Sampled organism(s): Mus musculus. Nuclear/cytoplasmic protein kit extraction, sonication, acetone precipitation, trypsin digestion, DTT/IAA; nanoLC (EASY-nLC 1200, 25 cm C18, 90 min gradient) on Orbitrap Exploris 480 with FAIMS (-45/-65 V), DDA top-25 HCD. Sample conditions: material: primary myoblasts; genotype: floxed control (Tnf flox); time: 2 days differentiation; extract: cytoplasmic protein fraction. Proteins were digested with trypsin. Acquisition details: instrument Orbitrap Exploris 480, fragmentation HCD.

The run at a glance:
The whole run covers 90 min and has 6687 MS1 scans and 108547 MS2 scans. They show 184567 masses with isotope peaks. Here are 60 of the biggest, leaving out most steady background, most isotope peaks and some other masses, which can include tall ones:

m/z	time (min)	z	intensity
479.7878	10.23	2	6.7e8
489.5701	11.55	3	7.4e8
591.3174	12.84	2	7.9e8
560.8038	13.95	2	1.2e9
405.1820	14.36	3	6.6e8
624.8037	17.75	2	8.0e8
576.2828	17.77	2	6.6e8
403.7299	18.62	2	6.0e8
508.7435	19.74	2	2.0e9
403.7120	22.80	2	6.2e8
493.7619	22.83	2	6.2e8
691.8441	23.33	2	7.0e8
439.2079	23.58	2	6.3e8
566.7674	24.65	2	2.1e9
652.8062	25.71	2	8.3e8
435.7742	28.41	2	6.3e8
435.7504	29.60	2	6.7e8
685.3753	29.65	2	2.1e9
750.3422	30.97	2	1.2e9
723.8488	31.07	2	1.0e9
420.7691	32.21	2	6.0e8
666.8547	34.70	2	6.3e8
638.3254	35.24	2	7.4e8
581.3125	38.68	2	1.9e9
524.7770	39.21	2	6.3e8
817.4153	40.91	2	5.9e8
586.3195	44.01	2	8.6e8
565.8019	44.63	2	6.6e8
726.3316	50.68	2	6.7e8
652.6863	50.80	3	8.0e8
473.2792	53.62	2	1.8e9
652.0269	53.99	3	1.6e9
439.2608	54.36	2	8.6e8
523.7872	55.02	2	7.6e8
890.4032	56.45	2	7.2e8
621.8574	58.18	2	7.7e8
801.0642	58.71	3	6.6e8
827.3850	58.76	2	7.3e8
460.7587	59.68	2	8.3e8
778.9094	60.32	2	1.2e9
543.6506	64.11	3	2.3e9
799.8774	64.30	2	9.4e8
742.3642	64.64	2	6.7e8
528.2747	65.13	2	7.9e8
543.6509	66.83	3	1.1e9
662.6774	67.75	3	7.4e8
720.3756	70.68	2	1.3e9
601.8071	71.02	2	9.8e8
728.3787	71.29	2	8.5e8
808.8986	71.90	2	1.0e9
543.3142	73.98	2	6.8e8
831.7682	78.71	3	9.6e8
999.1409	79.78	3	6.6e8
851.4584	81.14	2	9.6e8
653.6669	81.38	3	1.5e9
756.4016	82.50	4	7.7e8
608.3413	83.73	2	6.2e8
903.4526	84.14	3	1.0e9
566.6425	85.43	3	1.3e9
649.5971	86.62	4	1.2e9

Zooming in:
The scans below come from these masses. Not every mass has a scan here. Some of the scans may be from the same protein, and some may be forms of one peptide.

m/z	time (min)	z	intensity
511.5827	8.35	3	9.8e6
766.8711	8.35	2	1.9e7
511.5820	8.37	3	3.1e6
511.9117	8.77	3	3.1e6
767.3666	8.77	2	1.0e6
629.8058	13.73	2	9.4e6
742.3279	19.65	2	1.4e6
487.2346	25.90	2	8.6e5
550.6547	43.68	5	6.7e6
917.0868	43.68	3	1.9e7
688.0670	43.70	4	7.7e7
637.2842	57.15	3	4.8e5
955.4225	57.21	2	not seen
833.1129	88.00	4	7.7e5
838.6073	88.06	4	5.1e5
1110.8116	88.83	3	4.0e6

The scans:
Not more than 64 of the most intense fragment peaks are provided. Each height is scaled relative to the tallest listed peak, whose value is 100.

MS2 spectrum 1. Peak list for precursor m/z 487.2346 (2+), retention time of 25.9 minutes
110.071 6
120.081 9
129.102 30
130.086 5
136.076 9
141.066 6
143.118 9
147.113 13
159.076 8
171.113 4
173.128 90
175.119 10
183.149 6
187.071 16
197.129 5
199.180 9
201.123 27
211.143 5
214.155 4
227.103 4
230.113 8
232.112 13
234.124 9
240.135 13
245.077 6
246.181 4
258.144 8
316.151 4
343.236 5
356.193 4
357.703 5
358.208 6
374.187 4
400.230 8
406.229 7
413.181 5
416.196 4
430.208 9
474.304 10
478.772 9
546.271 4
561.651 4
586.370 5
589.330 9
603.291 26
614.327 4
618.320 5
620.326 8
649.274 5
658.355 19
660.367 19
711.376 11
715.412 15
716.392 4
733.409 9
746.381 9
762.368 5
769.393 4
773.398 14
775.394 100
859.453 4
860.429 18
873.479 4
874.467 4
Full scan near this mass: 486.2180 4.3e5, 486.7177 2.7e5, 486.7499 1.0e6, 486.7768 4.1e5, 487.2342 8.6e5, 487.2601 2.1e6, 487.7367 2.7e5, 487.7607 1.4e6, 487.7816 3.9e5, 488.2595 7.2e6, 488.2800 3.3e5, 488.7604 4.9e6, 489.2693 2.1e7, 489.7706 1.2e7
Candidate sequences: {"ADEPEWVK": 0.75}
Protein: Calumenin (Calu, O35887), if the peptide is right
Fragment matches:
y_1-18: 129.102
y_1-17: 130.086
y_1: 147.113
a_2: 159.076
b_2: 187.071
y_2: 246.181
y_5: 658.355
y_6-18: 769.393

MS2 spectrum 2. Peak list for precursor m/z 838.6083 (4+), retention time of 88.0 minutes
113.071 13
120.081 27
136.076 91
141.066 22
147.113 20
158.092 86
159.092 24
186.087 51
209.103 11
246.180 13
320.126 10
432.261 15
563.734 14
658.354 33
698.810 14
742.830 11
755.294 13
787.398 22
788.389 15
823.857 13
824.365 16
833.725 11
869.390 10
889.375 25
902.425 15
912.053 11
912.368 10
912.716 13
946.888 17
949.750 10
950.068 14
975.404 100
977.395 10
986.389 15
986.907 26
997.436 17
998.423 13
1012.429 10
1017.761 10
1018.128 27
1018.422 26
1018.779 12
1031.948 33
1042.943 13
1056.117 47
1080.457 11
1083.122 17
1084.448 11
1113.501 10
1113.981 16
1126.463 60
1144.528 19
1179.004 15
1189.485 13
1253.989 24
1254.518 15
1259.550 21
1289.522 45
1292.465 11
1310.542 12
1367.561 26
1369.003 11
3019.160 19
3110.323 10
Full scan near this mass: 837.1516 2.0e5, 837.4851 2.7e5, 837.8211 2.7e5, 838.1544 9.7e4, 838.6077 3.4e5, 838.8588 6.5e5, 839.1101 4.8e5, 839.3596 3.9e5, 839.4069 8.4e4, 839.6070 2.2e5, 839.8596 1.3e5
Candidate sequences: {"NADGFIDLEEYIGDMYSHDGNADEPEWVK and a sodium ion in place of a proton (+21.982 Da), position not fixed by the fragments": 0.90}
Protein: Calumenin (Calu, O35887)
Fragment matches:
Imm-F: 120.081
Imm-Y: 136.076
y_1: 147.113
a_2: 158.092
Imm-W: 159.092
b_2: 186.087
y_2: 246.180
int(DGF): 320.126
y_3: 432.261
y_5: 658.354
y_12^2: 698.810
b_7: 755.294
y_6: 787.398
y_14^2: 823.857
y_14^2 isotope: 824.365
y_15^2: 889.375
y_7: 902.425
y_23^3: 912.053
y_16^2: 946.888
y_24^3: 949.750
y_17^2: 975.404
b_9: 997.436
y_26^3: 1017.761
y_18^2: 1031.948
y_27^3: 1056.117
b_10: 1126.463
y_10: 1144.528
y_11: 1259.550
b_11: 1289.522
y_23^2: 1367.561

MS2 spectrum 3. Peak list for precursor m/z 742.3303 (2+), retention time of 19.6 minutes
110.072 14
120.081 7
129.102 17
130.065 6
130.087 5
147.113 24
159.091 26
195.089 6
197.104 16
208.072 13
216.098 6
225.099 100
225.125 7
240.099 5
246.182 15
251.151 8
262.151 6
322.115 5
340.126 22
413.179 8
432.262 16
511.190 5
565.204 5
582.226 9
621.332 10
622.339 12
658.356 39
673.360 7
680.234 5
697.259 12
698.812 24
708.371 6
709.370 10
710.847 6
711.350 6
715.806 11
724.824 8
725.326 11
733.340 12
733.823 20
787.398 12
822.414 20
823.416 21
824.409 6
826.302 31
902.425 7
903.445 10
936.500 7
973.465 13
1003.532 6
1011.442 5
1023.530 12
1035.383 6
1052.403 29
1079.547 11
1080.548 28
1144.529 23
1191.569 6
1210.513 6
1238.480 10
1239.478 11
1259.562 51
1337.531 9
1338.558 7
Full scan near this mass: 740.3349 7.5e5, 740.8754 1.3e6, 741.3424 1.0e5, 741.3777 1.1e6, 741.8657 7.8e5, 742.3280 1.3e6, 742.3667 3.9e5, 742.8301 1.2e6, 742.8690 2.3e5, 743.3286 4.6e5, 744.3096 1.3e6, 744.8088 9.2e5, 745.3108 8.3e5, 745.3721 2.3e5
Against scan 2, the neutral mass is about 1867.76 Da lighter. The peaks in common include that scan's y_2, y_3, y_5, y_6, y_7, y_10, y_11 and y_12^2.
Candidate sequences: {"SHDGNADEPEWVK": 0.99}
Protein: Calumenin (Calu, O35887)
Fragment matches:
Imm-H: 110.072
y_1-18: 129.102
y_1-17: 130.087
y_1: 147.113
Imm-W: 159.091
a_2: 197.104
b_2: 225.099
y_2: 246.182
b_3-18: 322.115
b_3: 340.126
y_3: 432.262
b_5: 511.190
b_6-17: 565.204
b_6: 582.226
y_5: 658.356
b_7-17: 680.234
b_7: 697.259
y_12^2: 698.812
p-17^2: 733.823
y_6: 787.398
b_8: 826.302
y_7: 902.425
y_8: 973.465
b_10-17: 1035.383
b_10: 1052.403
y_10: 1144.529
b_11: 1238.480
b_11 isotope: 1239.478
y_11: 1259.562
b_12: 1337.531

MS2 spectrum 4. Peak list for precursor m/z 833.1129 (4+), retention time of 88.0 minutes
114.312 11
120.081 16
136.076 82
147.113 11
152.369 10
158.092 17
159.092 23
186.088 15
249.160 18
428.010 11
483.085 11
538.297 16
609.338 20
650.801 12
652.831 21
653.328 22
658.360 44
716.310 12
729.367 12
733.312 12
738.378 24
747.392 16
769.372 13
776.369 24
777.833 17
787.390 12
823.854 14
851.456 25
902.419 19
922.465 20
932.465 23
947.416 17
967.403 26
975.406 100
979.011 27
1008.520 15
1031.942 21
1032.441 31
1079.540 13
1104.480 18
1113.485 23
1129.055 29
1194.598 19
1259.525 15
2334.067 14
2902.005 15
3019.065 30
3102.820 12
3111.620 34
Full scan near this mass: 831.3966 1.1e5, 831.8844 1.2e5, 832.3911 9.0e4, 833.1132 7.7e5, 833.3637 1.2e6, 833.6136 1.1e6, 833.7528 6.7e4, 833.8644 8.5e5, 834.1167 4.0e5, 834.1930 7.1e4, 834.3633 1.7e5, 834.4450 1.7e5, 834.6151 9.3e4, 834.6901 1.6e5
Against scan 2, this peptide measures about 21.98 Da lighter. The peaks in common include that scan's b_2, y_1, y_5, y_6, y_7, y_14^2, y_17^2 and y_18^2. Shifted by that mass: scan 2's b_7 to 733.312, b_10 to 1104.480.
Candidate sequences: {"NADGFIDLEEYIGDMYSHDGNADEPEWVK": 0.90}
Protein: Calumenin (Calu, O35887)
Fragment matches:
Imm-F: 120.081
Imm-Y: 136.076
y_1: 147.113
a_2: 158.092
Imm-W: 159.092
b_2: 186.088
y_5: 658.360
b_7: 733.312
y_6: 787.390
y_14^2: 823.854
y_7: 902.419
y_17^2: 975.406
y_18^2: 1031.942
y_18^2 isotope: 1032.441
b_10: 1104.480
y_19^2: 1113.485

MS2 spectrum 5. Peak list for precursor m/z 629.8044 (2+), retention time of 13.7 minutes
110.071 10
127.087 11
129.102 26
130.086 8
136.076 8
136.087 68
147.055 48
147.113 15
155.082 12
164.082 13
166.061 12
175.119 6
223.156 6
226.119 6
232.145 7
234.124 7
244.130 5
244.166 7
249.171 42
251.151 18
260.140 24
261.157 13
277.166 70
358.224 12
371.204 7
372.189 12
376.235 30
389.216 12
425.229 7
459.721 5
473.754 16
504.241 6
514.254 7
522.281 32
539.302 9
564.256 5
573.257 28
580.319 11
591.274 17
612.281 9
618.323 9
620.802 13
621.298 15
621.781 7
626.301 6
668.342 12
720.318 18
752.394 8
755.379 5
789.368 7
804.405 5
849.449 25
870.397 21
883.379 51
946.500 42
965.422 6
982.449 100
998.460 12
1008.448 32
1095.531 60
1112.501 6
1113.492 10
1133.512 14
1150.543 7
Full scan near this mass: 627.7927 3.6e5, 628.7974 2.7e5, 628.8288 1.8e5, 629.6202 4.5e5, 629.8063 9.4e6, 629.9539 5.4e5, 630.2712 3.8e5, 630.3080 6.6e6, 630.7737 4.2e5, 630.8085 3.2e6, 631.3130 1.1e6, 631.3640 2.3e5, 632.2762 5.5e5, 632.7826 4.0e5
Candidate sequences: {"(+26)-HLVYESDQNK": 0.65}
Protein: Calumenin (Calu, O35887), if the peptide is right
Fragment matches:
Imm-H: 110.071
y_1-18: 129.102
y_1-17: 130.086
Imm-Y: 136.076
a_1: 136.087
y_1: 147.113
b_1: 164.082
y_2-17: 244.130
a_2: 249.171
y_2: 261.157
b_2: 277.166
b_3-18: 358.224
y_3-18: 371.204
y_3-17: 372.189
b_3: 376.235
y_3: 389.216
y_4: 504.241
b_4: 539.302
y_5: 591.274
p-18^2: 620.802
p-17^2: 621.298
b_5: 668.342
y_6: 720.318
b_6: 755.379
b_7: 870.397
y_7: 883.379
y_8-17: 965.422
y_8: 982.449
b_8: 998.460
y_9: 1095.531
b_9: 1112.501

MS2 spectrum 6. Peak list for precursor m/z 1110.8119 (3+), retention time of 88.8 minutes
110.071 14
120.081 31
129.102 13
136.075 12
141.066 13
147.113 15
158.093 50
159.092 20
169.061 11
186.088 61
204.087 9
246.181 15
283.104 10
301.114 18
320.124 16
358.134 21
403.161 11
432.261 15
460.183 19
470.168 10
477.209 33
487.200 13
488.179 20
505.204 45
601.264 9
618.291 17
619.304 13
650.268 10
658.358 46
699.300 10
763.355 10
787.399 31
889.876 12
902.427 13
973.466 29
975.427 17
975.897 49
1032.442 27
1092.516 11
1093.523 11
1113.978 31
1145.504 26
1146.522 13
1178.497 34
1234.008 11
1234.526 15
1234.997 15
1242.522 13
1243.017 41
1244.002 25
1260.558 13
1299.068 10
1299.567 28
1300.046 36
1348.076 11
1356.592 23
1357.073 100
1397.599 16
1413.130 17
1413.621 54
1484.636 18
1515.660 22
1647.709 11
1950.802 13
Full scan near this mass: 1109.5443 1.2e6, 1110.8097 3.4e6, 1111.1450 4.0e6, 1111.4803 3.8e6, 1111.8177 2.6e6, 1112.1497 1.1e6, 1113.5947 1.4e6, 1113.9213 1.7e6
Relative to scan 4, this peptide measures about 0.99 Da heavier. The peaks in common include that scan's b_2, y_1, y_5, y_6 and y_7. Moved by the same mass, divided by the ion's charge: that scan's y_17^2 to 975.897, y_18^2 to 1032.442, y_19^2 to 1113.978.
Candidate sequences: {"NADGFIDLEEYIGDMYSHDGN(deam)ADEPEWVK": 0.95}
Protein: Calumenin (Calu, O35887)
Fragment matches:
Imm-H: 110.071
Imm-F: 120.081
y_1-18: 129.102
Imm-Y: 136.075
y_1: 147.113
a_2: 158.093
Imm-W: 159.092
b_2-17: 169.061
b_2: 186.088
y_2: 246.181
b_3-18: 283.104
b_3: 301.114
int(DGF): 320.124
b_4: 358.134
y_3: 432.261
a_5: 477.209
b_5-18: 487.200
b_5-17: 488.179
b_5: 505.204
b_6-17: 601.264
b_6: 618.291
y_5: 658.358
y_12^2: 699.300
y_6: 787.399
y_15^2: 889.876
y_7: 902.427
y_8: 973.466
b_9: 975.427
y_17^2: 975.897
y_18^2: 1032.442
y_19^2: 1113.978
y_10: 1145.504
y_20^2: 1178.497
y_21-18^2: 1234.008
y_11-18: 1242.522
y_21^2: 1243.017
y_11: 1260.558
y_22^2: 1299.567
y_23-18^2: 1348.076
y_23^2: 1357.073
y_12: 1397.599
y_24^2: 1413.621
y_13: 1484.636
y_26^2: 1515.660
y_14: 1647.709
y_17: 1950.802

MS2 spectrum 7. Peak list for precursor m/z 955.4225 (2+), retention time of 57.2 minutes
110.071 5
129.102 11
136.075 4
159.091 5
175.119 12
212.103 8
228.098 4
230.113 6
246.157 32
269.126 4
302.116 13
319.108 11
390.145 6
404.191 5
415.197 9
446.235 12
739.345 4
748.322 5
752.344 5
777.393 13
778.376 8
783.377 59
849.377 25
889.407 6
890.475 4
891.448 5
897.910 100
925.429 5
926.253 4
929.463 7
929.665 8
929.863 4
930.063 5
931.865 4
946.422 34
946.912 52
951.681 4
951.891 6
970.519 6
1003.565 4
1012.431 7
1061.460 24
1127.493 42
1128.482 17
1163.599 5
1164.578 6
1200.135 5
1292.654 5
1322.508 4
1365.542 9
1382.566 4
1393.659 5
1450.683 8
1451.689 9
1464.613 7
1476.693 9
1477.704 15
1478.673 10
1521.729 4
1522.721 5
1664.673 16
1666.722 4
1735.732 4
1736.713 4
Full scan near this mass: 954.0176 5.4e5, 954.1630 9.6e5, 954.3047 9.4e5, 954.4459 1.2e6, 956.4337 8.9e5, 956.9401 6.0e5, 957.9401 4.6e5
Candidate sequences: {"DWILPSDYDHAEAEAR with a sodium ion in place of a proton (+21.982 Da) (unlocalised)": 0.90}
Protein: Calumenin (Calu, O35887)
Fragment matches:
Imm-H: 110.071
Imm-Y: 136.075
Imm-W: 159.091
y_1: 175.119
y_2: 246.157
b_2: 302.116
b_3: 415.197
y_4: 446.235
y_13^2: 748.322
y_7: 783.377
b_7: 849.377
y_15-17^2: 889.407
y_15^2: 897.910
p-18^2: 946.422
p-17^2: 946.912
b_8: 1012.431
y_9: 1061.460
y_12-17: 1365.542
y_12: 1382.566
b_12: 1464.613
b_14: 1664.673
b_15: 1735.732

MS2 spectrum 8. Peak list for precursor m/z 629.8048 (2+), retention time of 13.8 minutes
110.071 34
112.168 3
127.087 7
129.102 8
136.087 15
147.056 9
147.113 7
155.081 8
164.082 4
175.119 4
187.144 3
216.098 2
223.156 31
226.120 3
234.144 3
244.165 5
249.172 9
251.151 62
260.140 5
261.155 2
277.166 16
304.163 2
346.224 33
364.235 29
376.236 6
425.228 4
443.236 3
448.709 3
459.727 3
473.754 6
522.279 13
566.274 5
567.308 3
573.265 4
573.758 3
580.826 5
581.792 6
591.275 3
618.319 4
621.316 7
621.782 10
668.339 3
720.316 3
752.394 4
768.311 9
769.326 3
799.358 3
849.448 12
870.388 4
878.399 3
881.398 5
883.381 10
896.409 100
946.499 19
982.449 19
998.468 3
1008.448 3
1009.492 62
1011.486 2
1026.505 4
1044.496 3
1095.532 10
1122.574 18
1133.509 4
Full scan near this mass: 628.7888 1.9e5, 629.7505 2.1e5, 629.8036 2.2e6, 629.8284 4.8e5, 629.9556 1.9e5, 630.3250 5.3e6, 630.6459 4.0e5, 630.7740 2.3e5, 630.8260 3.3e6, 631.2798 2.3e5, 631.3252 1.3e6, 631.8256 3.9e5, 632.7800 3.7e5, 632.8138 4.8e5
Candidate sequences: {"(+26)-HLVYESDQNK": 0.80}
Protein: Calumenin (Calu, O35887), if the peptide is right
Fragment matches:
Imm-H: 110.071
y_1-18: 129.102
a_1: 136.087
y_1: 147.113
b_1: 164.082
a_2: 249.172
y_2: 261.155
b_2: 277.166
b_3: 376.236
y_5-18: 573.265
y_5: 591.275
b_5: 668.339
y_6: 720.316
y_7: 883.381
y_8: 982.449
b_8: 998.468
y_9: 1095.532

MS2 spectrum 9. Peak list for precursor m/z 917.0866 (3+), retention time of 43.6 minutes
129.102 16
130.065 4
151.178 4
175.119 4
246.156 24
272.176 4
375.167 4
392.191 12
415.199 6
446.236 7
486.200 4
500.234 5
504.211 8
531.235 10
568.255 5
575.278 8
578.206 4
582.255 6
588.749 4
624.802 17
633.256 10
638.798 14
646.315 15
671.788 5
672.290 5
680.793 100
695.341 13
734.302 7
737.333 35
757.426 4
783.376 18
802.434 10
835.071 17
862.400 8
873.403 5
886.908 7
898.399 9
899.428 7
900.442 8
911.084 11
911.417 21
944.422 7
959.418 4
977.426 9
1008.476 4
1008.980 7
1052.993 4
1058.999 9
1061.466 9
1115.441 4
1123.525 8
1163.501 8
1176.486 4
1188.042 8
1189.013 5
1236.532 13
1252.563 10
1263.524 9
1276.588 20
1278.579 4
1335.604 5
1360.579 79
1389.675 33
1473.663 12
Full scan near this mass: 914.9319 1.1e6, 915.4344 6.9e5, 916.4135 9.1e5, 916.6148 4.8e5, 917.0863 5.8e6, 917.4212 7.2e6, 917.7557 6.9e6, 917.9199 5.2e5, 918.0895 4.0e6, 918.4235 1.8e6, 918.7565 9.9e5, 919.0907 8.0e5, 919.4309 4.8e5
Compared with scan 7, this peptide measures about 839.41 Da heavier. Recurring here: scan 7's y_1, y_2, y_4, y_7 and y_9.
Candidate sequences: {"MDKEETKDWILPSDYDHAEAEAR": 0.99}
Protein: Calumenin (Calu, O35887)
Fragment matches:
y_1: 175.119
y_2: 246.156
b_3: 375.167
y_7^2: 392.191
int(DWI): 415.199
y_4: 446.236
b_4-18: 486.200
b_4: 504.211
y_9^2: 531.235
y_5: 575.278
int(PSDYD): 578.206
b_9^2: 582.255
y_10^2: 588.749
b_5: 633.256
b_10^2: 638.798
y_6: 646.315
y_12-18^2: 671.788
y_12-18^2 isotope: 672.290
y_12^2: 680.793
b_11^2: 695.341
b_6: 734.302
y_13^2: 737.333
y_7: 783.376
b_7: 862.400
y_22^3: 873.403
y_15^2: 886.908
y_8: 898.399
p-18^3: 911.084
p-17^3: 911.417
y_16^2: 944.422
b_8-18: 959.418
b_8: 977.426
y_17^2: 1008.476
y_17^2 isotope: 1008.980
y_18^2: 1058.999
y_9: 1061.466
y_19^2: 1123.525
b_9: 1163.501
y_10: 1176.486
y_11: 1263.524
b_10: 1276.588
y_12: 1360.579
b_11: 1389.675
y_13: 1473.663

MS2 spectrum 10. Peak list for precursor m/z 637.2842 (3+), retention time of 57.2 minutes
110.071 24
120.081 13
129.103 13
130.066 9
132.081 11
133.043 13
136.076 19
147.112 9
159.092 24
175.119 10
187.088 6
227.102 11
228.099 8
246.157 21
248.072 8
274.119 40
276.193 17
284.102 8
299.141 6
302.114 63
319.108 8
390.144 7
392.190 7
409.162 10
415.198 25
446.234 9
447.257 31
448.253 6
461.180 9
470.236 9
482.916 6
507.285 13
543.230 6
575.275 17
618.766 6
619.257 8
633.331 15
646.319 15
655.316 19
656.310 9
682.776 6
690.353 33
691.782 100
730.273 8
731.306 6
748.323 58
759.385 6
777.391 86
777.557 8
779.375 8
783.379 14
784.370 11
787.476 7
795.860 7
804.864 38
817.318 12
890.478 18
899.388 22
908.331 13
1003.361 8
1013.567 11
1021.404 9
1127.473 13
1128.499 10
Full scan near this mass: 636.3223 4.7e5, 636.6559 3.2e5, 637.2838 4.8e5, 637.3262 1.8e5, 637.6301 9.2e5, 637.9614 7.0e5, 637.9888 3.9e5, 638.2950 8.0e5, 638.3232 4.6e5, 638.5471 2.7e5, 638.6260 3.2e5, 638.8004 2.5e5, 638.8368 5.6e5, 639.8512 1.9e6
The same neutral mass as scan 7, at another charge and at about the same time. Shared peaks include that scan's b_2, b_3, y_1, y_2, y_4, y_7 and y_13^2.
Candidate sequences: {"DWILPSDYDHAEAEAR with a sodium ion in place of a proton (+21.982 Da); the site is not settled": 0.90}
Protein: Calumenin (Calu, O35887)
Fragment matches:
Imm-H: 110.071
Imm-Y: 136.076
Imm-W: 159.092
y_1: 175.119
y_2: 246.157
a_2: 274.119
b_2-18: 284.102
b_2: 302.114
y_7^2: 392.190
b_3: 415.198
y_4: 446.234
y_5: 575.275
y_6: 646.319
y_12-18^2: 682.776
y_12^2: 691.782
y_13^2: 748.323
y_7: 783.379
y_14-18^2: 795.860
y_14^2: 804.864
b_9: 1127.473

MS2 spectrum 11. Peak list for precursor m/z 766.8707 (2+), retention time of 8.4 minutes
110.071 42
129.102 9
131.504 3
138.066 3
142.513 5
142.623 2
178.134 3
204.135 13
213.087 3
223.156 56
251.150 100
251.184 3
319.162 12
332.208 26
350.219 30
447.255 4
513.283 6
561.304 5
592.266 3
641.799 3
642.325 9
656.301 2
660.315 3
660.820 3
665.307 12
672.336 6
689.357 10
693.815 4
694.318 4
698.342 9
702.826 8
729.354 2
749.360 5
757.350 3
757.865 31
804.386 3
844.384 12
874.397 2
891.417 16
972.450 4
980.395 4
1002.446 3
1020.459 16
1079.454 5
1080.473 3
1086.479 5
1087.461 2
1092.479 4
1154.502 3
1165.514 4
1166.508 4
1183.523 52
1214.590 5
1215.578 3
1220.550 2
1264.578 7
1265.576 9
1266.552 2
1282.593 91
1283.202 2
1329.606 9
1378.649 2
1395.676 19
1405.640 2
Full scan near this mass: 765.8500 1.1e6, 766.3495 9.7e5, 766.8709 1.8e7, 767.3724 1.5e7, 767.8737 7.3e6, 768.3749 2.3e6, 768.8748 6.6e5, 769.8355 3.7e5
Candidate sequences: {"HLVYESDQNKDGK": 0.99}
Protein: Calumenin (Calu, O35887)
Fragment matches:
Imm-H: 110.071
y_1-18: 129.102
y_2: 204.135
a_2: 223.156
b_2: 251.150
y_3: 319.162
b_3-18: 332.208
b_3: 350.219
y_4: 447.255
b_4: 513.283
y_5: 561.304
y_10^2: 592.266
y_11^2: 641.799
b_5: 642.325
b_11-18^2: 656.301
b_11^2: 665.307
y_6-17: 672.336
y_6: 689.357
b_12^2: 693.815
b_12^2 isotope: 694.318
y_12^2: 698.342
b_6: 729.354
p-18^2: 757.865
y_7: 804.386
b_7: 844.384
y_8-17: 874.397
y_8: 891.417
b_8: 972.450
y_9-18: 1002.446
y_9: 1020.459
b_9: 1086.479
y_10-18: 1165.514
y_10-18 isotope: 1166.508
y_10: 1183.523
b_10: 1214.590
y_11-18: 1264.578
y_11-17: 1265.576
y_11: 1282.593
b_11: 1329.606
y_12-17: 1378.649
y_12: 1395.676

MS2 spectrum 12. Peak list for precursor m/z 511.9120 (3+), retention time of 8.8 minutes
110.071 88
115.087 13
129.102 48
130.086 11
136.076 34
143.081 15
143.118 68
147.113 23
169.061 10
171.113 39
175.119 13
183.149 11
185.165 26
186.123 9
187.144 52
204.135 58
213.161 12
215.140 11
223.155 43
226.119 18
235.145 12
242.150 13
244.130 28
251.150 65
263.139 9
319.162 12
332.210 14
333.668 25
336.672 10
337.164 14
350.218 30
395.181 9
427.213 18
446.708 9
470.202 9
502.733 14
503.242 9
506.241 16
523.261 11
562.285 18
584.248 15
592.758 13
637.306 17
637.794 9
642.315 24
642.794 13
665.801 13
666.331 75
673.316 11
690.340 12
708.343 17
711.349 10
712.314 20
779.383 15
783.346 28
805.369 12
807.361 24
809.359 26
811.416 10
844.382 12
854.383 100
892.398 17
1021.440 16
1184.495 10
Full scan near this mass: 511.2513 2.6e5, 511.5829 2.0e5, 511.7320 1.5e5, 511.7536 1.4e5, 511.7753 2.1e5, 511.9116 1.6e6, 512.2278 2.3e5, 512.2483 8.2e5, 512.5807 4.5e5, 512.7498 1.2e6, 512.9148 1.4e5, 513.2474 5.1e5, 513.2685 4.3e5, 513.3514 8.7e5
Compared with scan 11, this peptide measures about 0.99 Da heavier. The peaks in common include scan 11's b_2, b_3, b_5, b_7, y_2 and y_3. Moved by the same mass, divided by the ion's charge: scan 11's b_11^2 to 665.801, y_5 to 562.285, y_6 to 690.340, y_7 to 805.369, y_8 to 892.398.
Candidate sequences: {"HLVYESDQN(deam)KDGK": 0.99}
Protein: Calumenin (Calu, O35887)
Fragment matches:
Imm-H: 110.071
y_1-18: 129.102
y_1-17: 130.086
Imm-Y: 136.076
y_1: 147.113
int(LV-28): 185.165
y_2-18: 186.123
y_2: 204.135
int(LV): 213.161
a_2: 223.155
int(VY-28): 235.145
int(N(deam)K): 244.130
b_2: 251.150
int(VY): 263.139
y_3: 319.162
b_3-18: 332.210
y_6-18^2: 336.672
y_6-17^2: 337.164
b_3: 350.218
y_8^2: 446.708
p-17^3: 506.241
y_5: 562.285
y_10-17^2: 584.248
y_10^2: 592.758
b_5: 642.315
b_11^2: 665.801
y_6-17: 673.316
y_6: 690.340
b_6-18: 711.349
y_7: 805.369
b_7: 844.382
y_8: 892.398
y_9: 1021.440
y_10: 1184.495

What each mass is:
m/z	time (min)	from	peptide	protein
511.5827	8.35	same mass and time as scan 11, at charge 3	HLVYESDQNKDGK	Calu
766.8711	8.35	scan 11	HLVYESDQNKDGK	Calu
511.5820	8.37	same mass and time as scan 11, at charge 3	HLVYESDQNKDGK	Calu
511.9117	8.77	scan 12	HLVYESDQN(deam)KDGK	Calu
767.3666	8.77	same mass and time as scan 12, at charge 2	HLVYESDQN(deam)KDGK	Calu
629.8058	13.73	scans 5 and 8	(+26)-HLVYESDQNK (uncertain)	Calu, if the peptide is right
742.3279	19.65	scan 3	SHDGNADEPEWVK	Calu
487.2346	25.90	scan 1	ADEPEWVK (uncertain)	Calu, if the peptide is right
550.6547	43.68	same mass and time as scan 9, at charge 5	MDKEETKDWILPSDYDHAEAEAR	Calu
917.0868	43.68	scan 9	MDKEETKDWILPSDYDHAEAEAR	Calu
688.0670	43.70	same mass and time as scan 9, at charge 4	MDKEETKDWILPSDYDHAEAEAR	Calu
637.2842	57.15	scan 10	DWILPSDYDHAEAEAR, carrying a sodium ion in place of a proton (+21.982 Da) at an undetermined site	Calu
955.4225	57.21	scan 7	DWILPSDYDHAEAEAR with a sodium ion in place of a proton (+21.982 Da) (unlocalised)	Calu
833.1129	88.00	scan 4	NADGFIDLEEYIGDMYSHDGNADEPEWVK	Calu
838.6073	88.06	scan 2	NADGFIDLEEYIGDMYSHDGNADEPEWVK plus a sodium ion in place of a proton (+21.982 Da), site not determined	Calu
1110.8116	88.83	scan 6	NADGFIDLEEYIGDMYSHDGN(deam)ADEPEWVK	Calu

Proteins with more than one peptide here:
- Scans 2, 3, 4, 6, 7, 9, 10, 11 and 12: 5 peptides of Calumenin (Calu, O35887). These scans cover residues 203-231 and 249-284 of its 315 residues. Scans 1, 5 and 8 may belong here too.